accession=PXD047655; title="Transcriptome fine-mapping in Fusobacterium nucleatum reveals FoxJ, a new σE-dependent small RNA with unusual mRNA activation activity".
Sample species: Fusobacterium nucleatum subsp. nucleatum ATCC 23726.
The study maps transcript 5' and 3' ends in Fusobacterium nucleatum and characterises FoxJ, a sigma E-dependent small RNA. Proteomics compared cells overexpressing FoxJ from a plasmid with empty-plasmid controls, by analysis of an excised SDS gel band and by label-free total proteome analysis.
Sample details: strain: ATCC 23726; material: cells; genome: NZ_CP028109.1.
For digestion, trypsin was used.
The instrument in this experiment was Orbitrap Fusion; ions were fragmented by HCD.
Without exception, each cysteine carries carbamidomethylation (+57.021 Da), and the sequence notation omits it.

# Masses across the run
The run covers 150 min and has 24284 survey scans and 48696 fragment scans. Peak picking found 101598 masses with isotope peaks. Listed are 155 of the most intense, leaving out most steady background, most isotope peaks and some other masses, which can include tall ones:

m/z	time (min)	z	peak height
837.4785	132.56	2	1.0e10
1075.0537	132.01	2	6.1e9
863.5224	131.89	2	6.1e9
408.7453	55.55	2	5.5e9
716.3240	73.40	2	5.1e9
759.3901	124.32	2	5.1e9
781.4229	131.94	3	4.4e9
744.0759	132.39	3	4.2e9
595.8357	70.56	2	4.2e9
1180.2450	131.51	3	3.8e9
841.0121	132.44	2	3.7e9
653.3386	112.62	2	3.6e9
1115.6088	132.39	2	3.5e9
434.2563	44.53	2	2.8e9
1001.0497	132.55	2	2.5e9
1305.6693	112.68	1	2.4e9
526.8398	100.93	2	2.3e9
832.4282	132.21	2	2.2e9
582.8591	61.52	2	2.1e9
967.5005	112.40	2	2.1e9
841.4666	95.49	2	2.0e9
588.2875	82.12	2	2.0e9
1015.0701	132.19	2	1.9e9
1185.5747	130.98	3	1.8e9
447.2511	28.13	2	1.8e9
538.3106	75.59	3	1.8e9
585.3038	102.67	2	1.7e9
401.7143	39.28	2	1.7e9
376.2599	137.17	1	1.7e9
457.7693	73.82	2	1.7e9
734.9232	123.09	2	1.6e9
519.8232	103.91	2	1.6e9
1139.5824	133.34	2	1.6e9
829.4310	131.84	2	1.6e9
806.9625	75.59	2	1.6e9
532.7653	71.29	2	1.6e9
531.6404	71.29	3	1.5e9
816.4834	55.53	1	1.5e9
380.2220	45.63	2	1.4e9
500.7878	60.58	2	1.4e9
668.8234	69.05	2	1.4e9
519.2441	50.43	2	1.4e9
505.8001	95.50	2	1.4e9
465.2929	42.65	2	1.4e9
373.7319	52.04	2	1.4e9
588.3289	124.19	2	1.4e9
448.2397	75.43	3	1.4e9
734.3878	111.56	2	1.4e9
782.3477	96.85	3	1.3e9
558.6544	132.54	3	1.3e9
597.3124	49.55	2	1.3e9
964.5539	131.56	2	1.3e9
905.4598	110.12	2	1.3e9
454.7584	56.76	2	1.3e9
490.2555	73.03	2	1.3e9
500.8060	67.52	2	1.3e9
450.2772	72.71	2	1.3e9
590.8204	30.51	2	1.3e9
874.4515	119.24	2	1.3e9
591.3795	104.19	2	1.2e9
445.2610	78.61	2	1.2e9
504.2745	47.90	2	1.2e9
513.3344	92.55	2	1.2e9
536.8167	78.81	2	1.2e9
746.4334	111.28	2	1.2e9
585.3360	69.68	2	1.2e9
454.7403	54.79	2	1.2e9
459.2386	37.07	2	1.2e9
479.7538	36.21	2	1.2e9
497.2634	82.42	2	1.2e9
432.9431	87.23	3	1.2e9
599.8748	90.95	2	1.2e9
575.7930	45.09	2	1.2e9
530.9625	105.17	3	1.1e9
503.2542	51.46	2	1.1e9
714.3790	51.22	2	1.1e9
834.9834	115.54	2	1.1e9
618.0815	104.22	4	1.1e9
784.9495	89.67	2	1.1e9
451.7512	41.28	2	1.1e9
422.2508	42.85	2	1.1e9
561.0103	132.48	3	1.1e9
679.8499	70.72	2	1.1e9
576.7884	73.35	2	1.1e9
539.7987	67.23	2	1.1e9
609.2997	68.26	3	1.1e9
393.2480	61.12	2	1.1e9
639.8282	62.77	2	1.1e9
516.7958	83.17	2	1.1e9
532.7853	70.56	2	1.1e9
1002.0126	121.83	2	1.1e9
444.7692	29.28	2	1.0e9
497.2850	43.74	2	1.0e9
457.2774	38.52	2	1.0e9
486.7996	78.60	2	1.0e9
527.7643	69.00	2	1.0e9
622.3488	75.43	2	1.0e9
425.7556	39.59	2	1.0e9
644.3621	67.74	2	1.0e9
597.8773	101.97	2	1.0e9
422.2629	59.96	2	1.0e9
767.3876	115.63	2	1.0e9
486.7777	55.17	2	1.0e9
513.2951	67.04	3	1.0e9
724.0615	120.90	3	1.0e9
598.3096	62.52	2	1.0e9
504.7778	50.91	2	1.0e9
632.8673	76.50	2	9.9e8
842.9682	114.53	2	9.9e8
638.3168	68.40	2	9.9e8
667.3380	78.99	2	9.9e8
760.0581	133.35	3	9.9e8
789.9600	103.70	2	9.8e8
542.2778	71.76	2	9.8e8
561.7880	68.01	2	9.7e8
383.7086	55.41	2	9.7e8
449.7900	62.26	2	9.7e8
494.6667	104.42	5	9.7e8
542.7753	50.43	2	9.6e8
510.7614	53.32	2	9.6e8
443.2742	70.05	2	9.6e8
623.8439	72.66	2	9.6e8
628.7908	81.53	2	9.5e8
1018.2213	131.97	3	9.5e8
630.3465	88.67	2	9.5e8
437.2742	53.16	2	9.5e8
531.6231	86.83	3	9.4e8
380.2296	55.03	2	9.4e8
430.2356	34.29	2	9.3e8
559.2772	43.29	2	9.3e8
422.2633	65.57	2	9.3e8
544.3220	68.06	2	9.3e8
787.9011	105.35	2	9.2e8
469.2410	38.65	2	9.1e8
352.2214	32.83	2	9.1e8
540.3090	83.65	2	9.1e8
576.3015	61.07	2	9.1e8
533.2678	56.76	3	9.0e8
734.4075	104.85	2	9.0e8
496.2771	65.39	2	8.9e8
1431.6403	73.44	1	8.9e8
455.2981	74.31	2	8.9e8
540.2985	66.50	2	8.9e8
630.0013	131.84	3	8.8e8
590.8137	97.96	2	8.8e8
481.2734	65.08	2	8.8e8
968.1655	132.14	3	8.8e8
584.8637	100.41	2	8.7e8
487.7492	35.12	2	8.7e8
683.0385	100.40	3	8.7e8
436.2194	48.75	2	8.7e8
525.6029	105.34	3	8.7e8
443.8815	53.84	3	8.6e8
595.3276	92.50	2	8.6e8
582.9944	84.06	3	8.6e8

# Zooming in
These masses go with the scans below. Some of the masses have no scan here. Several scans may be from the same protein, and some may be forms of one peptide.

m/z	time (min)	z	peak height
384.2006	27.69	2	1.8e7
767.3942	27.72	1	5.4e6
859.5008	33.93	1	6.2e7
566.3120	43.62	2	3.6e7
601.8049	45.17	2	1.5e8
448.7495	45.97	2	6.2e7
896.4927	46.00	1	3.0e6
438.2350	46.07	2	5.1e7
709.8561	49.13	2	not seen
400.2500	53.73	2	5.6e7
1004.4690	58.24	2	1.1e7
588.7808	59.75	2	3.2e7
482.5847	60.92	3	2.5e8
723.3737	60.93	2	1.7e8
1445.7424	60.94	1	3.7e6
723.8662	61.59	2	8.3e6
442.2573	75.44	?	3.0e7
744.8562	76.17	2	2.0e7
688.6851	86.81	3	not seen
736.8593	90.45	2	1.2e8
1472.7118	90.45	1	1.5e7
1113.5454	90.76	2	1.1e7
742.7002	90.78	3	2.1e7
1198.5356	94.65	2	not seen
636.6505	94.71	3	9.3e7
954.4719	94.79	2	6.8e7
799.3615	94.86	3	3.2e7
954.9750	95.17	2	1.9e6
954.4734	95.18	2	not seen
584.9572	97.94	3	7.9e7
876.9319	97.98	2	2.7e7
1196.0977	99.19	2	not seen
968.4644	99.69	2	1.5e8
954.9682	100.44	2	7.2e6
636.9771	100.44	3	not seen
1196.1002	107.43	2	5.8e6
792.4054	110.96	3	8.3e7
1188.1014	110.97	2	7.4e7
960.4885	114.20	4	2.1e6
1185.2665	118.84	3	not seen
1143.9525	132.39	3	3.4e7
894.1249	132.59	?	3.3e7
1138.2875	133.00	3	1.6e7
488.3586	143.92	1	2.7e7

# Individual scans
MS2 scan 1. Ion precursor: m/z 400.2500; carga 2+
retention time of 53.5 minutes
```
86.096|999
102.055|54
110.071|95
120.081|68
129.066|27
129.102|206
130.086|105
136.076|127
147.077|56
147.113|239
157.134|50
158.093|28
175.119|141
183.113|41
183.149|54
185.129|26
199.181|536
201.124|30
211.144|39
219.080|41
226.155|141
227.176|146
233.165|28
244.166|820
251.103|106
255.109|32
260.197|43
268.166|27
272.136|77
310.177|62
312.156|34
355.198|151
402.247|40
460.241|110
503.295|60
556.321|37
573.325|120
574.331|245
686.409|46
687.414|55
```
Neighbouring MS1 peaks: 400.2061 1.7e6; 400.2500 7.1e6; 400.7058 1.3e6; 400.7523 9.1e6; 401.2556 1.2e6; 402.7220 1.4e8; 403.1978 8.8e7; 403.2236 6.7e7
Match: ILISEPK
Estimated probability: 50%
Alternatives: IIISEPK, 50%
The sequence fits with Ile and with Leu.
Explained peaks for the first candidate: 147.113 = y(1) | 244.166 = y(2) | 460.241 = y(4) | 573.325 = y(5) | 686.409 = y(6) | 227.176 = b(2) | 129.102 = y(1)-18 | 130.086 = y(1)-17 | 226.155 = y(2)-18 | 355.198 = y(3)-18 | 199.181 = a(2) | 183.113 = int IS-18 | 201.124 = int IS | 86.096 = imm. L/I | 102.055 = imm. E

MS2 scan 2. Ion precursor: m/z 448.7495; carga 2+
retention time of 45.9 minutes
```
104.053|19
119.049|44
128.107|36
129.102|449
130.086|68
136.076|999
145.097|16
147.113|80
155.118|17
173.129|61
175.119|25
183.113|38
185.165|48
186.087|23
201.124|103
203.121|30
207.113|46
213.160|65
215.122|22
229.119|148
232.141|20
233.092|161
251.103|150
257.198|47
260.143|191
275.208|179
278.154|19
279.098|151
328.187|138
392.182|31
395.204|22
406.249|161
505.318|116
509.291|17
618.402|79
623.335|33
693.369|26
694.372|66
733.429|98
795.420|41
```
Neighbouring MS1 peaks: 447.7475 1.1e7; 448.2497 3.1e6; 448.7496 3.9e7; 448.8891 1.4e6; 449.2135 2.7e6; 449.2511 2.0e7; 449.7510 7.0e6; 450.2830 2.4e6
Match: YDIVMKK
Estimated probability: 99%
Explained peaks: 147.113 = y(1) | 275.208 = y(2) | 406.249 = y(3) | 505.318 = y(4) | 618.402 = y(5) | 733.429 = y(6) | 279.098 = b(2) | 392.182 = b(3) | 129.102 = y(1)-18 | 130.086 = y(1)-17 | 257.198 = y(2)-18 | 251.103 = a(2) | 185.165 = int IV-28 | 201.124 = int DI-28 | 213.160 = int IV | 229.119 = int DI | 260.143 = int MK | 328.187 = int DIV | 104.053 = imm. M | 136.076 = imm. Y

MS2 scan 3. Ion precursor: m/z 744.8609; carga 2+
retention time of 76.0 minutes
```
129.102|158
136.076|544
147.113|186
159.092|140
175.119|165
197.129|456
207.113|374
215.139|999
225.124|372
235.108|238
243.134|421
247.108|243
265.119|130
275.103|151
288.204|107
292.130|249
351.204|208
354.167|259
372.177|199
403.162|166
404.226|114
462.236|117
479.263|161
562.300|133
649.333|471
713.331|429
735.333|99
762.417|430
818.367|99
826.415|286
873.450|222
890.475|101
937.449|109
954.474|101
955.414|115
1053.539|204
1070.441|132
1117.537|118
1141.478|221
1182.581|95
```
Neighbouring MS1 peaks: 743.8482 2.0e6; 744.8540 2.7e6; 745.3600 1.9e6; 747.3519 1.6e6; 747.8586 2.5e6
Match: ELEYQLSM(ox)QGFK
Estimated probability: 90%
Explained peaks: 147.113 = y(1) | 351.204 = y(3) | 479.263 = y(4) | 713.331 = y(6) | 826.415 = y(7) | 954.474 = y(8) | 1117.537 = y(9) | 243.134 = b(2) | 372.177 = b(3) | 129.102 = y(1)-18 | 462.236 = y(4)-17 | 562.300 = y(5)-64 | 649.333 = y(6)-64 | 762.417 = y(7)-64 | 890.475 = y(8)-64 | 937.449 = y(8)-17 | 1053.539 = y(9)-64 | 1182.581 = y(10)-64 | 225.124 = b(2)-18 | 354.167 = b(3)-18 | 215.139 = a(2) | 292.130 = int YQ | 136.076 = imm. Y

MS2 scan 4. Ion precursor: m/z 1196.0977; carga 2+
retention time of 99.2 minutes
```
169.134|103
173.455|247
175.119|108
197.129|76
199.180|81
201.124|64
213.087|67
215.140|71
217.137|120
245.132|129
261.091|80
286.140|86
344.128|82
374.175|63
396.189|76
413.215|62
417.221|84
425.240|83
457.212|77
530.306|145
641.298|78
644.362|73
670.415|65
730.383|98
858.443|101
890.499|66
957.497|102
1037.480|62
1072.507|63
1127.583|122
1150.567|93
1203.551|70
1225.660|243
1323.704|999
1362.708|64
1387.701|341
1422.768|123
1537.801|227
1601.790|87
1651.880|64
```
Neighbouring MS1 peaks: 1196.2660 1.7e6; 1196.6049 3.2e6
Match: LMETTTIDVPVSM(ox)VQAEIQNR
Estimated probability: 99%
Explained peaks: 175.119 = y(1) | 417.221 = y(3) | 530.306 = y(4) | 730.383 = y(6) | 858.443 = y(7) | 1387.701 = y(12) | 1601.790 = y(14) | 245.132 = b(2) | 374.175 = b(3) | 1127.583 = y(10)-64 | 1323.704 = y(12)-64 | 1422.768 = y(13)-64 | 1537.801 = y(14)-64 | 457.212 = b(4)-18 | 217.137 = a(2) | 425.240 = int IDVP

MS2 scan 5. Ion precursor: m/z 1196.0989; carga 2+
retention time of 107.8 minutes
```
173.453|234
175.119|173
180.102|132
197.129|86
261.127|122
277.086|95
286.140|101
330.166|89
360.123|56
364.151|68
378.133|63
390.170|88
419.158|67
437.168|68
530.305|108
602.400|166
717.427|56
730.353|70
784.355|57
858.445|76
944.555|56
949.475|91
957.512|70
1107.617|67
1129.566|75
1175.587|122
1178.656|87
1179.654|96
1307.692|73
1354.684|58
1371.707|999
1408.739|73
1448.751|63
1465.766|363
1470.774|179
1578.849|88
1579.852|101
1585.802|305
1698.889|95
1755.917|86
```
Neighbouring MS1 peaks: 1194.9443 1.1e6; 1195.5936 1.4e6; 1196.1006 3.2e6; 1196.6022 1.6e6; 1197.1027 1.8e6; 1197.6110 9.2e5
Same precursor as scan 4, but 9 min later. A modification may sit on another residue here, which would move the fragments between the two sites. The peaks in common include that scan's y(1), y(4) and y(7).
Match: LM(ox)ETTTIDVPVSMVQAEIQNR
Estimated probability: 99%
Explained peaks: 175.119 = y(1) | 530.305 = y(4) | 858.445 = y(7) | 957.512 = y(8) | 1175.587 = y(10) | 1371.707 = y(12) | 1470.774 = y(13) | 1585.802 = y(14) | 1698.889 = y(15) | 261.127 = b(2) | 390.170 = b(3) | 1354.684 = y(12)-17 | 197.129 = b(2)-64 | 277.086 = int M(ox)E | 330.166 = int TID | 360.123 = int M(ox)ET-18 | 378.133 = int M(ox)ET
Apparently also in the isolation window: IDGYTDFIGTEAYNLDLSVKR (2+), giving 286.140 = b(3) | 602.400 = y(5) | 717.427 = y(6) | 944.555 = y(8) | 1107.617 = y(9) | 1178.656 = y(10) | 1307.692 = y(11) | 1408.739 = y(12) | 1465.766 = y(13) | 1578.849 = y(14)

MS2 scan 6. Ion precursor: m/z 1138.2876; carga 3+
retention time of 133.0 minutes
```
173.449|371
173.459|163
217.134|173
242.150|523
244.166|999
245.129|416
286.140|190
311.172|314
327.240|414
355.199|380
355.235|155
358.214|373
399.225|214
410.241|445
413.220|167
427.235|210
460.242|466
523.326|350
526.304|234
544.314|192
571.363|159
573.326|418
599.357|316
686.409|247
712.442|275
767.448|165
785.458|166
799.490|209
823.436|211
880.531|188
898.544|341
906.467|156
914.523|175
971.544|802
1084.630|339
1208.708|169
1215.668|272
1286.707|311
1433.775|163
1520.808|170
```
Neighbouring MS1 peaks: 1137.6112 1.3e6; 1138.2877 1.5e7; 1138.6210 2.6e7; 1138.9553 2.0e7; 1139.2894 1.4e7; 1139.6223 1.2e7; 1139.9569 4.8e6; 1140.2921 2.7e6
Match: LAGLPFISVPVNPTTGGVTASFAMLGDIIISEPK
Estimated probability: 99%
Explained peaks: 244.166 = y(2) | 460.242 = y(4) | 573.326 = y(5) | 686.409 = y(6) | 799.490 = y(7) | 914.523 = y(8) | 971.544 = y(9) | 1084.630 = y(10) | 1215.668 = y(11) | 1286.707 = y(12) | 1433.775 = y(13) | 1520.808 = y(14) | 242.150 = b(3) | 355.235 = b(4) | 599.357 = b(6) | 712.442 = b(7) | 898.544 = b(9) | 1208.708 = b(12) | 355.199 = y(3)-18 | 880.531 = b(9)-18 | 327.240 = a(4) | 571.363 = a(6) | 217.134 = int PF-28 | 245.129 = int PF | 286.140 = int LGD | 311.172 = int PVN | 358.214 = int LPF | 399.225 = int LGDI | 410.241 = int VPVN | 544.314 = int PFISV

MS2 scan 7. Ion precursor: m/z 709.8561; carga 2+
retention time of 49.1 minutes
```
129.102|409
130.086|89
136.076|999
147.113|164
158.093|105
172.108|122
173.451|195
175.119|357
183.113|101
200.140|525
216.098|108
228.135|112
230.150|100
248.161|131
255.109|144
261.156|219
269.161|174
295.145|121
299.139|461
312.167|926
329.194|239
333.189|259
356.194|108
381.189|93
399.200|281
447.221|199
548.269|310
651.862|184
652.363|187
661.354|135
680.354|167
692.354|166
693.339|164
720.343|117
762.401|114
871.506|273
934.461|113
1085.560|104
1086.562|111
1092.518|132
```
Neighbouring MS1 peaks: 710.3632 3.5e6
Match: NIDN(deam)LKEDEVTK
Estimated probability: 50%
Alternatives: N(deam)IDNLKEDEVTK, 15%; something unlisted, 35%
Positional isomers that this scan does not fully resolve.
Explained peaks for the first candidate: 147.113 = y(1) | 248.161 = y(2) | 720.343 = y(6) | 228.135 = b(2) | 129.102 = y(1)-18 | 130.086 = y(1)-17 | 230.150 = y(2)-18 | 200.140 = a(2)

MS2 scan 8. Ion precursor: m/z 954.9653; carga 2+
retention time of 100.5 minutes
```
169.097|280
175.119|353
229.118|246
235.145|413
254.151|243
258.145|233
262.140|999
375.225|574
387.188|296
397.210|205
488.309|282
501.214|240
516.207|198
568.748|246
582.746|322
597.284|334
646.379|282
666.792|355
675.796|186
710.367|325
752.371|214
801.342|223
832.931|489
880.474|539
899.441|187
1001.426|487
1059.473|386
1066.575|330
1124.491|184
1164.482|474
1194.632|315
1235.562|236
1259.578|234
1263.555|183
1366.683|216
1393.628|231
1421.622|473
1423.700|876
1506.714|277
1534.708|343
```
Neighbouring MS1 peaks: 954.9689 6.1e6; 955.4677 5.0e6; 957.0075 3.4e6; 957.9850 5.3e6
Match: EN(deam)DRIENEYVSALLDK
Estimated probability: 90%
Explained peaks: 262.140 = y(2) | 375.225 = y(3) | 488.309 = y(4) | 646.379 = y(6) | 832.931 = y(14)^2 | 516.207 = b(4) | 1001.426 = b(8) | 501.214 = b(8)^2 | 1164.482 = b(9) | 582.746 = b(9)^2 | 1263.555 = b(10) | 675.796 = b(11)^2 | 1421.622 = b(12) | 1534.708 = b(13) | 666.792 = b(11)-18^2 | 1235.562 = a(10) | 1393.628 = a(12) | 1506.714 = a(13) | 229.118 = int LD | 258.145 = int VSA

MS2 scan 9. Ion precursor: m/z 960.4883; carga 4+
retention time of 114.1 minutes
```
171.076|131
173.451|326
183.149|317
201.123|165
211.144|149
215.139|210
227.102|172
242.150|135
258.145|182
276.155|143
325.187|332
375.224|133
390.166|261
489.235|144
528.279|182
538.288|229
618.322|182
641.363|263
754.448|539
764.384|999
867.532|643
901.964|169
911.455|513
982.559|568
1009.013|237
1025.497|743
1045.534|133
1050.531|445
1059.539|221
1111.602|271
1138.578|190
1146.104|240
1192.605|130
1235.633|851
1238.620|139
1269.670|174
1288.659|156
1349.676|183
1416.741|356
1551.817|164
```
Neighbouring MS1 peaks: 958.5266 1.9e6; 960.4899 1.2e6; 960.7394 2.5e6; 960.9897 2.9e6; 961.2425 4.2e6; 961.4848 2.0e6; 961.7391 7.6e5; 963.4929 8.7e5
Match: ERIELLIDEGTFKEEDVTLTSANPINFPEYVEK
Estimated probability: 98%
Explained peaks: 276.155 = y(2) | 375.224 = y(3) | 538.288 = y(4) | 764.384 = y(6) | 911.455 = y(7) | 1025.497 = y(8) | 1138.578 = y(9) | 1235.633 = y(10) | 618.322 = y(10)^2 | 1349.676 = y(11) | 528.279 = b(4) | 641.363 = b(5) | 754.448 = b(6) | 867.532 = b(7) | 982.559 = b(8) | 1111.602 = b(9) | 1269.670 = b(11) | 1416.741 = b(12) | 901.964 = b(15)^2 | 1009.013 = b(17)^2 | 1059.539 = b(18)^2 | 258.145 = y(2)-18 | 1050.531 = b(18)-18^2 | 183.149 = int PI-28 | 201.123 = int VT | 211.144 = int PI | 215.139 = int TL | 227.102 = int PE | 325.187 = int NPI | 390.166 = int PEY | 489.235 = int PEYV

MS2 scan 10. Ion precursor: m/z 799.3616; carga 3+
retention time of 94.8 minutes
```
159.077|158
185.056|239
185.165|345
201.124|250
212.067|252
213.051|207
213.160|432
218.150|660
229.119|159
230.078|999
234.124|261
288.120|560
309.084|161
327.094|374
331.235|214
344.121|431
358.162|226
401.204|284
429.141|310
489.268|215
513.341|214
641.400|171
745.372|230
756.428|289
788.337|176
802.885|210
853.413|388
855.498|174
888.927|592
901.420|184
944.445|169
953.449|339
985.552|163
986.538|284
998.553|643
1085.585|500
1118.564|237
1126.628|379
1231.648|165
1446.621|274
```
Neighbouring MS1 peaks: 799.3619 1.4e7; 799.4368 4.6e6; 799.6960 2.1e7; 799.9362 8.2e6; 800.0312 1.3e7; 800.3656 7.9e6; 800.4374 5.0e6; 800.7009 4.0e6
Match: DNNFEATDEELNQRMEEIAK
Estimated probability: 99%
Explained peaks: 218.150 = y(2) | 331.235 = y(3) | 1118.564 = y(9) | 1231.648 = y(10) | 745.372 = y(12)^2 | 802.885 = y(13)^2 | 853.413 = y(14)^2 | 888.927 = y(15)^2 | 953.449 = y(16)^2 | 230.078 = b(2) | 344.121 = b(3) | 201.124 = y(2)-17 | 944.445 = y(16)-18^2 | 212.067 = b(2)-18 | 213.051 = b(2)-17 | 327.094 = b(3)-17
Apparently also in the isolation window: TGELLSPGEIIIDNK (2+), giving 159.077 = b(2) | 288.120 = b(3) | 401.204 = b(4) | 489.268 = y(4) | 998.553 = y(9) | 1085.585 = y(10)

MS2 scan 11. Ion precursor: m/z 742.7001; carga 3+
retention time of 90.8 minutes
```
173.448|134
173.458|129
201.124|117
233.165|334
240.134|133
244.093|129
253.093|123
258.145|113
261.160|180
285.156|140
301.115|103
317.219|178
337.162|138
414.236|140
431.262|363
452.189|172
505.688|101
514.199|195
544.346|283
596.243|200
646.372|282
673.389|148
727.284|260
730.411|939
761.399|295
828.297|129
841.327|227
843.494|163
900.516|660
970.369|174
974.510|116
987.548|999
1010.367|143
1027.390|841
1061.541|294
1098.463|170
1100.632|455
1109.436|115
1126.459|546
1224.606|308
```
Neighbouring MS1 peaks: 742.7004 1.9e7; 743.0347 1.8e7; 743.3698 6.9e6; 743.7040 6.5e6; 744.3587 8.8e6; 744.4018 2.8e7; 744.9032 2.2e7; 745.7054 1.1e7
Match: AQHDSGMNEGVISGLGEINGLK
Estimated probability: 35%
Alternatives: AQHDSGMNEGVISGIGELNGIK, 30%; AQHDSGMNEGVISGIGEINGLK, 30%
The sequence fits with Ile and with Leu.
Explained peaks for the first candidate: 317.219 = y(3) | 431.262 = y(4) | 544.346 = y(5) | 673.389 = y(6) | 730.411 = y(7) | 843.494 = y(8) | 900.516 = y(9) | 987.548 = y(10) | 1100.632 = y(11) | 337.162 = b(3) | 452.189 = b(4) | 596.243 = b(6) | 727.284 = b(7) | 841.327 = b(8) | 970.369 = b(9) | 1027.390 = b(10) | 514.199 = b(10)^2 | 1126.459 = b(11) | 414.236 = y(4)-17 | 1010.367 = b(10)-17 | 505.688 = b(10)-17^2 | 1109.436 = b(11)-17 | 1098.463 = a(11) | 201.124 = int IS | 240.134 = int ISG-18 | 244.093 = int NE | 253.093 = int HD | 258.145 = int ISG | 285.156 = int ING | 301.115 = int NEG

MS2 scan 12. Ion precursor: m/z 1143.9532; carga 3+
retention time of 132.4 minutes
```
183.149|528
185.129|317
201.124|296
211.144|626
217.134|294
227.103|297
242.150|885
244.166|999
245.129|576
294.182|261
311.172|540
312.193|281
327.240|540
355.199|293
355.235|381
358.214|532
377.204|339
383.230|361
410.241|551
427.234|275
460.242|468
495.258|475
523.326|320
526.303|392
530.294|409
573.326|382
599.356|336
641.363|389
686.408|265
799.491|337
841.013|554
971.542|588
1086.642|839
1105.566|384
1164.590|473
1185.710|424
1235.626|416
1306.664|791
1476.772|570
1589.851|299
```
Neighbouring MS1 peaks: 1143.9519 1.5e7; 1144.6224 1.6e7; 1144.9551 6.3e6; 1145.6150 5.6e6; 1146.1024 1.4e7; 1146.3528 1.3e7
Match: LAGLPFISVPVNPTTGGVTASFAM(ox)LGDIIISEPK via the M+1 peak
Estimated probability: 85%
Alternatives: something unlisted, 15%
Explained peaks: 244.166 = y(2) | 460.242 = y(4) | 573.326 = y(5) | 686.408 = y(6) | 799.491 = y(7) | 971.542 = y(9) | 185.129 = b(2) | 242.150 = b(3) | 355.235 = b(4) | 599.356 = b(6) | 355.199 = y(3)-18 | 327.240 = a(4) | 311.172 = int PVN | 358.214 = int LPF | 383.230 = int SVPV | 410.241 = int VPVN | 641.363 = int PFISVP

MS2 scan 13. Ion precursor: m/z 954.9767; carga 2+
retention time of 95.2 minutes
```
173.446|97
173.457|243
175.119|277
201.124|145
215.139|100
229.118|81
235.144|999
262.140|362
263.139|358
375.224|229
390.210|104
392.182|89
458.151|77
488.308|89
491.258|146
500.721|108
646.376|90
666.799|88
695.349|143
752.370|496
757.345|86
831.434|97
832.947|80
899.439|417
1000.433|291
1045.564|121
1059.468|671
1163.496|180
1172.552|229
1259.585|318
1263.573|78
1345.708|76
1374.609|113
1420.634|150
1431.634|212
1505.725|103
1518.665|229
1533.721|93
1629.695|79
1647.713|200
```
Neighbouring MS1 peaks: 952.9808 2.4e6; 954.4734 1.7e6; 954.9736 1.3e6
Match: ENDRIENEYVSALLDK via the M+1 peak
Estimated probability: 90%
Explained peaks: 262.140 = y(2) | 375.224 = y(3) | 488.308 = y(4) | 646.376 = y(6) | 757.345 = b(6) | 1000.433 = b(8) | 500.721 = b(8)^2 | 1163.496 = b(9) | 1420.634 = b(12) | 1533.721 = b(13) | 1505.725 = a(13) | 392.182 = int EYV

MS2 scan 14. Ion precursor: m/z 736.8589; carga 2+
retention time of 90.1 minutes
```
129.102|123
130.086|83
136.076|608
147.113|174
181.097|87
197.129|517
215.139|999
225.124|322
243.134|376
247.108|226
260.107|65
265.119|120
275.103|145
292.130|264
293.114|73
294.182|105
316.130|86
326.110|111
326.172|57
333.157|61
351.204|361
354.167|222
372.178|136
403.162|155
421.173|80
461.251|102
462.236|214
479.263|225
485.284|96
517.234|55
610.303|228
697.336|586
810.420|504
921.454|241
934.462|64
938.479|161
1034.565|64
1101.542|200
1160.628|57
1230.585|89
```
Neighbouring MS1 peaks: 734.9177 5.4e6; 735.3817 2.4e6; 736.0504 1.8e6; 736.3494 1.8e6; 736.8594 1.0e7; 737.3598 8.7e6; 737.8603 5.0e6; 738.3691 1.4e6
Relative to scan 3, the neutral mass is about 16.00 Da lighter. Shared peaks include scan 3's b(2), b(3), y(1), y(3) and y(4). Moved by the same mass: scan 3's y(6) to 697.336, y(7) to 810.420, y(8) to 938.479, y(9) to 1101.542.
Match: ELEYQLSMQGFK
Estimated probability: 99%
Explained peaks: 147.113 = y(1) | 294.182 = y(2) | 351.204 = y(3) | 479.263 = y(4) | 610.303 = y(5) | 697.336 = y(6) | 810.420 = y(7) | 938.479 = y(8) | 1101.542 = y(9) | 1230.585 = y(10) | 243.134 = b(2) | 372.178 = b(3) | 129.102 = y(1)-18 | 130.086 = y(1)-17 | 461.251 = y(4)-18 | 462.236 = y(4)-17 | 921.454 = y(8)-17 | 225.124 = b(2)-18 | 354.167 = b(3)-18 | 517.234 = b(4)-18 | 215.139 = a(2) | 260.107 = int MQ | 265.119 = int EY-28 | 275.103 = int EY-18 | 292.130 = int YQ | 293.114 = int EY | 333.157 = int QGF | 403.162 = int EYQ-18 | 421.173 = int EYQ | 136.076 = imm. Y

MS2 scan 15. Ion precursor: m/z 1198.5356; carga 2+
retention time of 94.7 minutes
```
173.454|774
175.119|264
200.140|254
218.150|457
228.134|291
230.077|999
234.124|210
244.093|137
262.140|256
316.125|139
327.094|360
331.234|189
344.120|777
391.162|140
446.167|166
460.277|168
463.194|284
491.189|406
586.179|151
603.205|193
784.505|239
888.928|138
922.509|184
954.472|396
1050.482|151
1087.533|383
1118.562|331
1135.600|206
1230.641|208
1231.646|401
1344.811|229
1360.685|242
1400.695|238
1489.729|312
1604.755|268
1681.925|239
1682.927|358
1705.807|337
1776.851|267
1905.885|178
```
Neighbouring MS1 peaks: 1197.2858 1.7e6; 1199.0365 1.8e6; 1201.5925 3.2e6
Same neutral mass as scan 10, in a different charge state and at about the same time. Shared peaks include that scan's b(2), b(3), y(2), y(3), y(9), y(10) and y(15)^2.
Match: DNNFEATDEELNQRMEEIAK
Estimated probability: 99%
Explained peaks: 218.150 = y(2) | 331.234 = y(3) | 460.277 = y(4) | 1118.562 = y(9) | 1231.646 = y(10) | 1360.685 = y(11) | 1489.729 = y(12) | 1604.755 = y(13) | 1705.807 = y(14) | 1776.851 = y(15) | 888.928 = y(15)^2 | 1905.885 = y(16) | 230.077 = b(2) | 344.120 = b(3) | 491.189 = b(4) | 200.140 = y(2)-18 | 327.094 = b(3)-17 | 603.205 = b(5)-17 | 316.125 = a(3) | 463.194 = a(4) | 228.134 = int LN | 391.162 = int NFE

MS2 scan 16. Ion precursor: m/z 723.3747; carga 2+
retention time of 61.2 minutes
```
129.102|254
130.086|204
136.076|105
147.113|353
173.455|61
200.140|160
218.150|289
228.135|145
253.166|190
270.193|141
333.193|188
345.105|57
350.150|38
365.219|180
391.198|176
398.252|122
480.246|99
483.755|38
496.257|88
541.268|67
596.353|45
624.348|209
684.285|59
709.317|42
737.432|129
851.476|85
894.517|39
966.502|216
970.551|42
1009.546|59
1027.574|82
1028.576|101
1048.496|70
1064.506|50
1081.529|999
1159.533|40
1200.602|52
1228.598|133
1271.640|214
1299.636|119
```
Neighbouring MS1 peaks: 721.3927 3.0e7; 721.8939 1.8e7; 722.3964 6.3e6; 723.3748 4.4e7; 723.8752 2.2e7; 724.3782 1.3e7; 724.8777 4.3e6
Match: LRQPELNDDFAK
Estimated probability: 99%
Explained peaks: 147.113 = y(1) | 218.150 = y(2) | 365.219 = y(3) | 480.246 = y(4) | 709.317 = y(6) | 1048.496 = y(9) | 270.193 = b(2) | 398.252 = b(3) | 624.348 = b(5) | 737.432 = b(6) | 851.476 = b(7) | 966.502 = b(8) | 483.755 = b(8)^2 | 1081.529 = b(9) | 541.268 = b(9)^2 | 1228.598 = b(10) | 1299.636 = b(11) | 129.102 = y(1)-18 | 130.086 = y(1)-17 | 200.140 = y(2)-18 | 1159.533 = y(10)-17 | 253.166 = b(2)-17 | 1064.506 = b(9)-17 | 596.353 = a(5) | 1200.602 = a(10) | 1271.640 = a(11) | 228.135 = int LN | 345.105 = int NDD | 684.285 = int PELNDD

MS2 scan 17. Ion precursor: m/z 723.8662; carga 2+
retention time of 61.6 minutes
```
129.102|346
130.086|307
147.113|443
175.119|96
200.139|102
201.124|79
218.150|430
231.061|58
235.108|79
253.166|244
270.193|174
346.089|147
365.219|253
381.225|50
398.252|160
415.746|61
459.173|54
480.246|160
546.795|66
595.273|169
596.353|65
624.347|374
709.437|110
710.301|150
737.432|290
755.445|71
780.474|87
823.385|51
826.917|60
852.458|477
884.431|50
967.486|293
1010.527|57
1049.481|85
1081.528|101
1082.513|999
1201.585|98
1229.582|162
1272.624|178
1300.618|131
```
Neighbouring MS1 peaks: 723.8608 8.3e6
Relative to scan 16, this peptide measures about 0.98 Da heavier. Recurring here: scan 16's b(2), b(3), b(5), b(6), y(1), y(2), y(3) and y(4). Moved by the same mass: that scan's b(7) to 852.458, b(8) to 967.486, b(9) to 1082.513, b(10) to 1229.582, b(11) to 1300.618.
Match: LRQPELN(deam)DDFAK
Estimated probability: 99%
Explained peaks: 147.113 = y(1) | 218.150 = y(2) | 365.219 = y(3) | 480.246 = y(4) | 595.273 = y(5) | 710.301 = y(6) | 823.385 = y(7) | 1049.481 = y(9) | 270.193 = b(2) | 398.252 = b(3) | 624.347 = b(5) | 737.432 = b(6) | 852.458 = b(7) | 967.486 = b(8) | 1082.513 = b(9) | 1229.582 = b(10) | 1300.618 = b(11) | 129.102 = y(1)-18 | 130.086 = y(1)-17 | 200.139 = y(2)-18 | 201.124 = y(2)-17 | 253.166 = b(2)-17 | 381.225 = b(3)-17 | 596.353 = a(5) | 709.437 = a(6) | 1201.585 = a(10) | 1272.624 = a(11) | 231.061 = int N(deam)D | 346.089 = int N(deam)DD | 459.173 = int LN(deam)DD

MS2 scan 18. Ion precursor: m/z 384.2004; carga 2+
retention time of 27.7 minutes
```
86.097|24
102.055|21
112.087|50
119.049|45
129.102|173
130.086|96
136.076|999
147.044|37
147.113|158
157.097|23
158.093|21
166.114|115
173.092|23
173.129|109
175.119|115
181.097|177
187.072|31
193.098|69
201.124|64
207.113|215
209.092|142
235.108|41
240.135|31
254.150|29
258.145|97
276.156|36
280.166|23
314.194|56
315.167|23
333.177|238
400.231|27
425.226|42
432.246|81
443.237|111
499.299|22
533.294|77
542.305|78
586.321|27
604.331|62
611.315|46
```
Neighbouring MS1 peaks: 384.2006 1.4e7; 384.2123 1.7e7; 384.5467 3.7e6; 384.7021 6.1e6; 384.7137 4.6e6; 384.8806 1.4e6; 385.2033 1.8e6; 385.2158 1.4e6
Match: YATVGEK
Estimated probability: 99%
Explained peaks: 147.113 = y(1) | 276.156 = y(2) | 333.177 = y(3) | 432.246 = y(4) | 533.294 = y(5) | 604.331 = y(6) | 235.108 = b(2) | 129.102 = y(1)-18 | 130.086 = y(1)-17 | 258.145 = y(2)-18 | 315.167 = y(3)-18 | 586.321 = y(6)-18 | 207.113 = a(2) | 157.097 = int VG | 173.092 = int AT | 173.129 = int TV-28 | 187.072 = int GE | 201.124 = int TV | 102.055 = imm. E | 136.076 = imm. Y

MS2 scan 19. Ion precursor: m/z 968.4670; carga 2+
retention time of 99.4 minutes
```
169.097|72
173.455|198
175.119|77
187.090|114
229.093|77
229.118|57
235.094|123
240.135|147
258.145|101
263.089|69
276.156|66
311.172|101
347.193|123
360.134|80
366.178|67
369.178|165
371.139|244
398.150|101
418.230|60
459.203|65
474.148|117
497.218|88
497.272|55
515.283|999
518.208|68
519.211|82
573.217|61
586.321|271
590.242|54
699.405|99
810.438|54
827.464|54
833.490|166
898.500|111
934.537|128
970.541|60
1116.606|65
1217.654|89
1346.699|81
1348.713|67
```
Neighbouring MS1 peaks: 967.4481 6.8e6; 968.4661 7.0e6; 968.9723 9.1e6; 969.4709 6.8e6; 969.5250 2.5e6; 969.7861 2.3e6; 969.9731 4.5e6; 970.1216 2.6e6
Match: MMGGNVETFAAQLAPAAEK
Estimated probability: 99%
Explained peaks: 276.156 = y(2) | 347.193 = y(3) | 418.230 = y(4) | 515.283 = y(5) | 586.321 = y(6) | 699.405 = y(7) | 827.464 = y(8) | 898.500 = y(9) | 1116.606 = y(11) | 1217.654 = y(12) | 1346.699 = y(13) | 263.089 = b(2) | 590.242 = b(6) | 258.145 = y(2)-18 | 497.272 = y(5)-18 | 810.438 = y(8)-17 | 474.148 = b(5)-17 | 573.217 = b(6)-17 | 235.094 = a(2) | 169.097 = int AP | 229.093 = int GGN | 229.118 = int VE | 240.135 = int APA | 311.172 = int APAA | 360.134 = int MGGN | 369.178 = int PAAE

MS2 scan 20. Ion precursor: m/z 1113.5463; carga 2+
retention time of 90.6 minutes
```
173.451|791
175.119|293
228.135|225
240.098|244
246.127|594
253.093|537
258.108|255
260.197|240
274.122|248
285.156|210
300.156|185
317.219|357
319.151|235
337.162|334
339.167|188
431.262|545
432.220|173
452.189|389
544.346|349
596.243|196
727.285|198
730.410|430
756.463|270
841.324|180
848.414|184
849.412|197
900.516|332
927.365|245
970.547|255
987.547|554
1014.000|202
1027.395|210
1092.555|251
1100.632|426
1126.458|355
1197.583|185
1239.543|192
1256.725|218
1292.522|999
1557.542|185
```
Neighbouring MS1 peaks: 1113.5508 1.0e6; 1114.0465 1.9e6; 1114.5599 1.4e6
Match: AQHDSGMNEGVISGLGEINGLK
Estimated probability: 35%
Alternatives: AQHDSGMNEGVISGIGELNGIK, 30%; AQHDSGMNEGVISGIGEINGLK, 30%
The sequence fits with Ile and with Leu.
Explained peaks for the first candidate: 260.197 = y(2) | 317.219 = y(3) | 431.262 = y(4) | 544.346 = y(5) | 730.410 = y(7) | 900.516 = y(9) | 987.547 = y(10) | 1100.632 = y(11) | 1256.725 = y(13) | 1014.000 = y(20)^2 | 337.162 = b(3) | 452.189 = b(4) | 596.243 = b(6) | 727.285 = b(7) | 841.324 = b(8) | 1027.395 = b(10) | 1126.458 = b(11) | 1239.543 = b(12) | 319.151 = b(3)-18 | 228.135 = int IN | 253.093 = int HD | 285.156 = int ING | 300.156 = int LGE

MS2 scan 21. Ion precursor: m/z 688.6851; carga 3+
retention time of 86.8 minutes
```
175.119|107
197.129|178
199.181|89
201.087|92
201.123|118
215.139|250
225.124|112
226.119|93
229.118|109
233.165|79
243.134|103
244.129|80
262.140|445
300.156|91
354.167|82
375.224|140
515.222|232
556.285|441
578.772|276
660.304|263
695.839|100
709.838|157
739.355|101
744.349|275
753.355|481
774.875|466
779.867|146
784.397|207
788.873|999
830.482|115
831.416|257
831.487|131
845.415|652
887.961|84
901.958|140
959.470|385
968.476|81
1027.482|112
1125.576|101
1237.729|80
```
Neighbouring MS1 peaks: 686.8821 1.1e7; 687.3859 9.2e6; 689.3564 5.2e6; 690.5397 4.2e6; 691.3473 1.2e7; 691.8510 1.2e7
Compared with scan 8, the neutral mass is about 155.12 Da heavier. Recurring here: scan 8's y(2) and y(3). Moved by the same mass, divided by the ion's charge: scan 8's b(8)^2 to 578.772 (b(9)^2 here), b(9)^2 to 660.304 (b(10)^2 here), b(11)^2 to 753.355 (b(12)^2 here).
Match: RENDRIENEYVSALLDK
Estimated probability: 99%
Explained peaks: 262.140 = y(2) | 375.224 = y(3) | 515.222 = b(4) | 578.772 = b(9)^2 | 660.304 = b(10)^2 | 709.838 = b(11)^2 | 753.355 = b(12)^2 | 788.873 = b(13)^2 | 845.415 = b(14)^2 | 901.958 = b(15)^2 | 959.470 = b(16)^2 | 244.129 = y(2)-18 | 744.349 = b(12)-18^2 | 779.867 = b(13)-18^2 | 201.123 = int LD-28 | 215.139 = int IE-28 | 225.124 = int IE-18 | 229.118 = int LD | 243.134 = int IE

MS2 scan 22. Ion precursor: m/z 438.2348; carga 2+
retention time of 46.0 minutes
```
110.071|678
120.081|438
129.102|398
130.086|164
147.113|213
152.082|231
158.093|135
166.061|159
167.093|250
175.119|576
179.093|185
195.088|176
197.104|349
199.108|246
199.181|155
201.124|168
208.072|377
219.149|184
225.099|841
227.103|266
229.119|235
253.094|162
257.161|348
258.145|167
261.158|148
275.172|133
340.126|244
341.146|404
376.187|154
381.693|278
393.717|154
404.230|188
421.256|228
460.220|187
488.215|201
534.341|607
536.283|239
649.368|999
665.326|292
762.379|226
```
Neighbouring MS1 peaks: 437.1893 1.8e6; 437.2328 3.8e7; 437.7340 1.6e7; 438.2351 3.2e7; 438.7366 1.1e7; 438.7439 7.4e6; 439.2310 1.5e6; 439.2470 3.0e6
Match: LPENFQK
Estimated probability: 99%
Explained peaks: 147.113 = y(1) | 275.172 = y(2) | 536.283 = y(4) | 665.326 = y(5) | 762.379 = y(6) | 381.693 = y(6)^2 | 129.102 = y(1)-18 | 130.086 = y(1)-17 | 257.161 = y(2)-18 | 258.145 = y(2)-17 | 404.230 = y(3)-18 | 120.081 = imm. F
Apparently also in the isolation window: SHDIFVR (2+), giving 175.119 = y(1) | 225.099 = b(2) | 340.126 = b(3) | 421.256 = y(3) | 534.341 = y(4) | 649.368 = y(5)

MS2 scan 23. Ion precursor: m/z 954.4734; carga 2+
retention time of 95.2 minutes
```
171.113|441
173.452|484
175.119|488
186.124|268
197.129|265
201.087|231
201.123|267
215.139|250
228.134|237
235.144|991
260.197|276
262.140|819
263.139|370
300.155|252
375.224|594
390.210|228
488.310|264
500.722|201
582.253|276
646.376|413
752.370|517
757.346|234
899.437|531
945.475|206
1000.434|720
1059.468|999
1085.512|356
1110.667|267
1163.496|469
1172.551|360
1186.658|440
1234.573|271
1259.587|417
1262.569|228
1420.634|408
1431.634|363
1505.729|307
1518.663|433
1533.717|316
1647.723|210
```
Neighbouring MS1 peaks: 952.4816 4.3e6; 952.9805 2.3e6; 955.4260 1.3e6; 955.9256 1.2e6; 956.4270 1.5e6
Relative to scan 8, the neutral mass is about 0.98 Da lighter. Shared peaks include that scan's y(2), y(3), y(4) and y(6). Shifted by that mass, divided by the ion's charge: scan 8's b(8) to 1000.434, b(8)^2 to 500.722, b(9) to 1163.496, b(9)^2 to 582.253, b(10) to 1262.569.
Match: ENDRIENEYVSALLDK
Estimated probability: 90%
Explained peaks: 262.140 = y(2) | 375.224 = y(3) | 488.310 = y(4) | 646.376 = y(6) | 757.346 = b(6) | 1000.434 = b(8) | 500.722 = b(8)^2 | 1163.496 = b(9) | 582.253 = b(9)^2 | 1262.569 = b(10) | 1420.634 = b(12) | 1533.717 = b(13) | 1234.573 = a(10) | 1505.729 = a(13) | 945.475 = precursor-18^2

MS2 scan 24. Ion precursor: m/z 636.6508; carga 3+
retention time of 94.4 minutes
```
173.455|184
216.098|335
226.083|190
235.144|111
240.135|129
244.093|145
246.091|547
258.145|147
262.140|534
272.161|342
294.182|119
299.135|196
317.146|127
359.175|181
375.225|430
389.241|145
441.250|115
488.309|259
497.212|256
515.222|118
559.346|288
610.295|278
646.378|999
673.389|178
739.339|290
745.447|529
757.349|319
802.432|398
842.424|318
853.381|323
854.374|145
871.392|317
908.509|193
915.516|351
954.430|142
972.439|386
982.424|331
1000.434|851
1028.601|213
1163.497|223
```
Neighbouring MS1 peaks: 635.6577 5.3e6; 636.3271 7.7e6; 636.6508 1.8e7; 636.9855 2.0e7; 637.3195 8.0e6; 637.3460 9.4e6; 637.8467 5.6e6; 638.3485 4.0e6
The same neutral mass as scan 23, at another charge. The peaks in common include that scan's b(6), b(8), b(9), y(2), y(3), y(4) and y(6).
Match: ENDRIENEYVSALLDK
Estimated probability: 99%
Explained peaks: 262.140 = y(2) | 375.225 = y(3) | 488.309 = y(4) | 559.346 = y(5) | 646.378 = y(6) | 745.447 = y(7) | 908.509 = y(8) | 244.093 = b(2) | 515.222 = b(4) | 757.349 = b(6) | 871.392 = b(7) | 1000.434 = b(8) | 1163.497 = b(9) | 226.083 = b(2)-18 | 497.212 = b(4)-18 | 610.295 = b(5)-18 | 739.339 = b(6)-18 | 853.381 = b(7)-18 | 982.424 = b(8)-18 | 216.098 = a(2) | 972.439 = a(8) | 240.135 = int VSA-18 | 258.145 = int VSA | 272.161 = int SAL
Apparently also in the isolation window: MNLLENGLLEK (2+), giving 246.091 = b(2) | 359.175 = b(3) | 389.241 = y(3) | 673.389 = y(6) | 802.432 = y(7) | 915.516 = y(8) | 1028.601 = y(9)

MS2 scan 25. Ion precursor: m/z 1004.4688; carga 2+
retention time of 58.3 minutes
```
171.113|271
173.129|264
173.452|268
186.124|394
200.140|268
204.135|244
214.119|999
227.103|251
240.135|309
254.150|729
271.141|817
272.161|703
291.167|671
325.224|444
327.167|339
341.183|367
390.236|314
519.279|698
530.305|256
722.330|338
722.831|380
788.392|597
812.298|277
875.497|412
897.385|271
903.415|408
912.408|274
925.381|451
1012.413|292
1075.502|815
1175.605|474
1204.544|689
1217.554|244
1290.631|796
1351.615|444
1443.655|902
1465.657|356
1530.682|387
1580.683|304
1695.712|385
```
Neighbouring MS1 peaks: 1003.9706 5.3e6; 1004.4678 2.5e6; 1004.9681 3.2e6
Match: IAKDN(deam)NFEATDEELNQR
Estimated probability: 90%
Alternatives: IAKDNN(deam)FEATDEELNQR, 5%
Positional isomers that this scan does not fully resolve.
Explained peaks for the first candidate: 530.305 = y(4) | 788.392 = y(6) | 903.415 = y(7) | 1075.502 = y(9) | 1204.544 = y(10) | 1351.615 = y(11) | 1465.657 = y(12) | 1580.683 = y(13) | 1695.712 = y(14) | 912.408 = y(15)^2

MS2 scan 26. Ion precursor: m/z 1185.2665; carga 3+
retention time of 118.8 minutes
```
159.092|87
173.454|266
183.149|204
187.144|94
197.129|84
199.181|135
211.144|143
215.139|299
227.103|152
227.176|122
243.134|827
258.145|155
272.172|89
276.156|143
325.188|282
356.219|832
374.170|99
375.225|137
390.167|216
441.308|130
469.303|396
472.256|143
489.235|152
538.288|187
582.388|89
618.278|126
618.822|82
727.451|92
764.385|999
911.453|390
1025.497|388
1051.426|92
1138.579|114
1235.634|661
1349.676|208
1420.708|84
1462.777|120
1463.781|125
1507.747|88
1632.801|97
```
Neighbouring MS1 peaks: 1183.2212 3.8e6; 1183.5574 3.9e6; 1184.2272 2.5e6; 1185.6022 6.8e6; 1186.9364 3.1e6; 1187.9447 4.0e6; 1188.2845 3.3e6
Relative to scan 9, this peptide measures about 285.15 Da lighter. Recurring here: scan 9's y(3), y(4), y(6), y(7), y(8), y(9), y(10) and y(11). Shifted by that mass: scan 9's b(4) to 243.134 (b(2) here), b(5) to 356.219 (b(3) here), b(6) to 469.303 (b(4) here), b(7) to 582.388 (b(5) here).
Match: IELLIDEGTFKEEDVTLTSANPINFPEYVEK
Estimated probability: 99%
Explained peaks: 276.156 = y(2) | 375.225 = y(3) | 538.288 = y(4) | 764.385 = y(6) | 911.453 = y(7) | 1025.497 = y(8) | 1138.579 = y(9) | 1235.634 = y(10) | 1349.676 = y(11) | 1420.708 = y(12) | 1507.747 = y(13) | 243.134 = b(2) | 356.219 = b(3) | 469.303 = b(4) | 582.388 = b(5) | 1632.801 = b(14) | 258.145 = y(2)-18 | 215.139 = a(2) | 441.308 = a(4) | 183.149 = int PI-28 | 199.181 = int LL-28 | 211.144 = int PI | 227.103 = int PE | 227.176 = int LL | 325.188 = int NPI | 374.170 = int FPE | 390.167 = int PEY | 472.256 = int PINF | 489.235 = int PEYV | 618.278 = int PEYVE

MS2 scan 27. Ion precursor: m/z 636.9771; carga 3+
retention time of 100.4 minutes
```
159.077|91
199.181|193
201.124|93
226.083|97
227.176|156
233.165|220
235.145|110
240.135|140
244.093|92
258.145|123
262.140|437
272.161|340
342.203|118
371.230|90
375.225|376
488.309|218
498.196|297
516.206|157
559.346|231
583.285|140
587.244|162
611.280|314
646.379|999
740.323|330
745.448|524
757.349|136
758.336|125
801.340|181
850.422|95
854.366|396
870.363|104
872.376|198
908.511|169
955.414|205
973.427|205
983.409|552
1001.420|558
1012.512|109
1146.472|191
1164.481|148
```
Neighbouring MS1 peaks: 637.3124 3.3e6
The same neutral mass as scan 8, at another charge and at about the same time. The peaks in common include that scan's b(4), b(8), b(9), y(2), y(3), y(4) and y(6).
Match: EN(deam)DRIENEYVSALLDK
Estimated probability: 80%
Alternatives: ENDRIEN(deam)EYVSALLDK, 5%; something unlisted, 15%
Positional isomers that this scan does not fully resolve.
Explained peaks for the first candidate: 262.140 = y(2) | 375.225 = y(3) | 488.309 = y(4) | 559.346 = y(5) | 646.379 = y(6) | 745.448 = y(7) | 908.511 = y(8) | 516.206 = b(4) | 758.336 = b(6) | 872.376 = b(7) | 1001.420 = b(8) | 1164.481 = b(9) | 498.196 = b(4)-18 | 611.280 = b(5)-18 | 740.323 = b(6)-18 | 854.366 = b(7)-18 | 983.409 = b(8)-18 | 1146.472 = b(9)-18 | 973.427 = a(8) | 159.077 = int SA | 199.181 = int LL-28 | 226.083 = int EN-18 | 227.176 = int LL | 240.135 = int VSA-18 | 244.093 = int EN | 258.145 = int VSA | 272.161 = int SAL | 342.203 = int LLD | 371.230 = int VSAL

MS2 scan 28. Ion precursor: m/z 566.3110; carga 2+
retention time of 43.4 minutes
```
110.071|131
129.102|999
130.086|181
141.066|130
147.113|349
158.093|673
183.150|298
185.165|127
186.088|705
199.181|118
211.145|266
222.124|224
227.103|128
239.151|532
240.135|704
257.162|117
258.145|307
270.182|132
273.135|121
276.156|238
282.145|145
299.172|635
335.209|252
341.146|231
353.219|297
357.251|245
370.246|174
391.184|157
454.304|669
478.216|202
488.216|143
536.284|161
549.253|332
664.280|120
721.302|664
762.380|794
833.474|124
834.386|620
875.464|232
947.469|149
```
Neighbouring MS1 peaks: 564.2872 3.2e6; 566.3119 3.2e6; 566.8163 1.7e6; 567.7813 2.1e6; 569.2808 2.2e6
Compared with scan 22, the neutral mass is about 256.15 Da heavier. Shared peaks include that scan's y(1), y(4) and y(6).
Match: QKLPENFQK
Estimated probability: 99%
Explained peaks: 147.113 = y(1) | 536.284 = y(4) | 762.380 = y(6) | 875.464 = y(7) | 257.162 = b(2) | 370.246 = b(3) | 129.102 = y(1)-18 | 130.086 = y(1)-17 | 258.145 = y(2)-17 | 239.151 = b(2)-18 | 240.135 = b(2)-17 | 353.219 = b(3)-17 | 341.146 = int PEN | 488.216 = int PENF
Apparently also in the isolation window: NAIIGDASDEK (2+), giving 186.088 = b(2) | 276.156 = y(2) | 299.172 = b(3) | 391.184 = y(3) | 478.216 = y(4) | 549.253 = y(5) | 664.280 = y(6) | 721.302 = y(7) | 834.386 = y(8) | 947.469 = y(9)

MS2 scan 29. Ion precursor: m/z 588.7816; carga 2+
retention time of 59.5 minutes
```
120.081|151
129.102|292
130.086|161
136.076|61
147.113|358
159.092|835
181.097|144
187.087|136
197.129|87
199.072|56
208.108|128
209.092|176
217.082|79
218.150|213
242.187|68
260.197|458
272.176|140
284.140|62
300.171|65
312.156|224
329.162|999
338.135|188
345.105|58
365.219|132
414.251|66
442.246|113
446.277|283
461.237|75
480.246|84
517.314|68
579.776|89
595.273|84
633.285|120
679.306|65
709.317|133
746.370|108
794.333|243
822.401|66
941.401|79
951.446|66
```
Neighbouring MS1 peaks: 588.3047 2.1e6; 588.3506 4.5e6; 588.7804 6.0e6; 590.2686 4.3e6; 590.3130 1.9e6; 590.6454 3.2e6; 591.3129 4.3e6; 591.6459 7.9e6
Compared with scan 16, the neutral mass is about 269.19 Da lighter. Shared peaks include scan 16's y(1), y(2), y(3), y(4) and y(6).
Match: QPELNDDFAK
Estimated probability: 99%
Explained peaks: 147.113 = y(1) | 218.150 = y(2) | 365.219 = y(3) | 480.246 = y(4) | 595.273 = y(5) | 709.317 = y(6) | 822.401 = y(7) | 951.446 = y(8) | 129.102 = y(1)-18 | 130.086 = y(1)-17 | 208.108 = b(2)-18 | 209.092 = b(2)-17 | 338.135 = b(3)-17 | 679.306 = b(6)-18 | 794.333 = b(7)-18 | 941.401 = b(8)-18 | 579.776 = precursor-18^2 | 345.105 = int NDD | 120.081 = imm. F

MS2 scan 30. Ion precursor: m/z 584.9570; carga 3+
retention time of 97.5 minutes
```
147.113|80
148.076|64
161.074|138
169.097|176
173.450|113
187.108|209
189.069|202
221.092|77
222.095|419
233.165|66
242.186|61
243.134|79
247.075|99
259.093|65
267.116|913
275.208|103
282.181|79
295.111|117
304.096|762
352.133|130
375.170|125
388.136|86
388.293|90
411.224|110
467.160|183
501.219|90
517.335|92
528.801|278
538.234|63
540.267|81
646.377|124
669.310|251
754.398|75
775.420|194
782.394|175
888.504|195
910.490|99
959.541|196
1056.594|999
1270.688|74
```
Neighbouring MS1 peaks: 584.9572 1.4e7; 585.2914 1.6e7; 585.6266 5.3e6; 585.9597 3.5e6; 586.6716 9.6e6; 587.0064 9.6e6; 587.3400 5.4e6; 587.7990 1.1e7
Match: MYGMDVPALEEELKK
Estimated probability: 99%
Explained peaks: 147.113 = y(1) | 275.208 = y(2) | 388.293 = y(3) | 517.335 = y(4) | 646.377 = y(5) | 775.420 = y(6) | 888.504 = y(7) | 959.541 = y(8) | 1056.594 = y(9) | 528.801 = y(9)^2 | 1270.688 = y(11) | 295.111 = b(2) | 352.133 = b(3) | 267.116 = a(2) | 161.074 = int GM-28 | 169.097 = int PA | 189.069 = int GM | 221.092 = int YG | 242.186 = int LK | 243.134 = int LE | 247.075 = int MD | 259.093 = int EE | 282.181 = int PAL | 304.096 = int GMD | 388.136 = int EEE | 411.224 = int PALE | 467.160 = int YGMD | 501.219 = int LEEE | 540.267 = int PALEE | 669.310 = int PALEEE

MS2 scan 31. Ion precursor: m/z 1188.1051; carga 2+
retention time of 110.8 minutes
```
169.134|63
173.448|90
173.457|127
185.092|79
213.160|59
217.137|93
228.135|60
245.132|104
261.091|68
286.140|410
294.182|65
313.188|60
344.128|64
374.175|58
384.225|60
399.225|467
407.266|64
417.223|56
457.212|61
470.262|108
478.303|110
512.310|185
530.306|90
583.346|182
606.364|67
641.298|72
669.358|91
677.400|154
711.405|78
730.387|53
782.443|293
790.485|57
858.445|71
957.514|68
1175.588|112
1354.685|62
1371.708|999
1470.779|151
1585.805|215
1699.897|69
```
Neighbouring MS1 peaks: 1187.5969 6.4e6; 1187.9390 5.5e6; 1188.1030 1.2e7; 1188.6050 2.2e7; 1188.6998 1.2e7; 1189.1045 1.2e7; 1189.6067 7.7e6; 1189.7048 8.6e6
Against scan 4, the neutral mass is about 15.99 Da lighter. Recurring here: scan 4's b(2), b(3), y(3), y(4), y(6) and y(7). Shifted by that mass: scan 4's y(12) to 1371.708, y(14) to 1585.805.
Match: LMETTTIDVPVSMVQAEIQNR
Estimated probability: 99%
Explained peaks: 417.223 = y(3) | 530.306 = y(4) | 730.387 = y(6) | 858.445 = y(7) | 957.514 = y(8) | 1175.588 = y(10) | 1371.708 = y(12) | 1470.779 = y(13) | 1585.805 = y(14) | 245.132 = b(2) | 374.175 = b(3) | 1354.685 = y(12)-17 | 457.212 = b(4)-18 | 217.137 = a(2) | 228.135 = int VQ | 261.091 = int ME

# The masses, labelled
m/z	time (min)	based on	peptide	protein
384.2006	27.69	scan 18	YATVGEK	accD
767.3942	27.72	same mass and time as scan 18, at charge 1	YATVGEK	accD
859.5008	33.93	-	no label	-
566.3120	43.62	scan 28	QKLPENFQK	accD
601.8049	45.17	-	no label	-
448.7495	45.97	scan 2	YDIVMKK	tig
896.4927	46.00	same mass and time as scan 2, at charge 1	YDIVMKK	tig
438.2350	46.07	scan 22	LPENFQK	accD
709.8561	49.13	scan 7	NIDN(deam)LKEDEVTK (only a guess)	accD, if the peptide is right
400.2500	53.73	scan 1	ILISEPK (I or L uncertain)	accD
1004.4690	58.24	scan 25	IAKDN(deam)NFEATDEELNQR (site uncertain)	tig
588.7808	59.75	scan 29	QPELNDDFAK	tig
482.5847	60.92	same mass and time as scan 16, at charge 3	LRQPELNDDFAK	tig
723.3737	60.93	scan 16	LRQPELNDDFAK	tig
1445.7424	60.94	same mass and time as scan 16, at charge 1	LRQPELNDDFAK	tig
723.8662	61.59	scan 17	LRQPELN(deam)DDFAK	tig
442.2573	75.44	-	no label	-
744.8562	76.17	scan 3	ELEYQLSM(ox)QGFK	tig
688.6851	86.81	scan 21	RENDRIENEYVSALLDK	tig
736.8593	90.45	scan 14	ELEYQLSMQGFK	tig
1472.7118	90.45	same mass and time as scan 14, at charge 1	ELEYQLSMQGFK	tig
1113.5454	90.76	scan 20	AQHDSGMNEGVISGLGEINGLK (I or L uncertain)	accD
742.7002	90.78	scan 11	AQHDSGMNEGVISGLGEINGLK (I or L uncertain)	accD
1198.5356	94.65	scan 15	DNNFEATDEELNQRMEEIAK	tig
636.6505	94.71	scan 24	ENDRIENEYVSALLDK	tig
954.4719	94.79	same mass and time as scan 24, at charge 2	ENDRIENEYVSALLDK	tig
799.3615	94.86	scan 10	DNNFEATDEELNQRMEEIAK	tig
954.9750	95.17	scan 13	ENDRIENEYVSALLDK via the M+1 peak	tig
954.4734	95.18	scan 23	ENDRIENEYVSALLDK	tig
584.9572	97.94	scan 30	MYGMDVPALEEELKK	tig
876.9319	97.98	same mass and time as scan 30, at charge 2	MYGMDVPALEEELKK	tig
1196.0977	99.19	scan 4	LMETTTIDVPVSM(ox)VQAEIQNR	tig
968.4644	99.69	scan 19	MMGGNVETFAAQLAPAAEK	tig
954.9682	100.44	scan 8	EN(deam)DRIENEYVSALLDK	tig
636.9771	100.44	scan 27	EN(deam)DRIENEYVSALLDK (site uncertain)	tig
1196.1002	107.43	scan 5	LM(ox)ETTTIDVPVSMVQAEIQNR	tig
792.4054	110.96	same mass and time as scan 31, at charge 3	LMETTTIDVPVSMVQAEIQNR	tig
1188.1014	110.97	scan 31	LMETTTIDVPVSMVQAEIQNR	tig
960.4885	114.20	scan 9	ERIELLIDEGTFKEEDVTLTSANPINFPEYVEK	accD
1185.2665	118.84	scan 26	IELLIDEGTFKEEDVTLTSANPINFPEYVEK	accD
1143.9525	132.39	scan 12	LAGLPFISVPVNPTTGGVTASFAM(ox)LGDIIISEPK via the M+1 peak	accD
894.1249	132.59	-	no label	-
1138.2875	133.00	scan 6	LAGLPFISVPVNPTTGGVTASFAMLGDIIISEPK	accD
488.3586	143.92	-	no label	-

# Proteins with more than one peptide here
- Scans 1, 6, 9, 11, 12, 18, 20, 22, 26 and 28: 8 peptides of Acetyl-coenzyme A carboxylase carboxyl transferase subunit beta (accD, Q8RGA0). These scans cover residues 23-29, 88-120, 124-145, 215-248 and 265-273 of its 304 residues. Scan 7 may belong here too.
- Scans 2, 3, 4, 5, 8, 10, 13, 14, 15, 16, 17, 19, 21, 23, 24, 25, 27, 29, 30 and 31: 11 peptides of Trigger factor (tig, Q8R5Z2). These scans cover residues 244-255, 276-313, 316-327, 334-352, 363-400 and 413-419 of its 429 residues.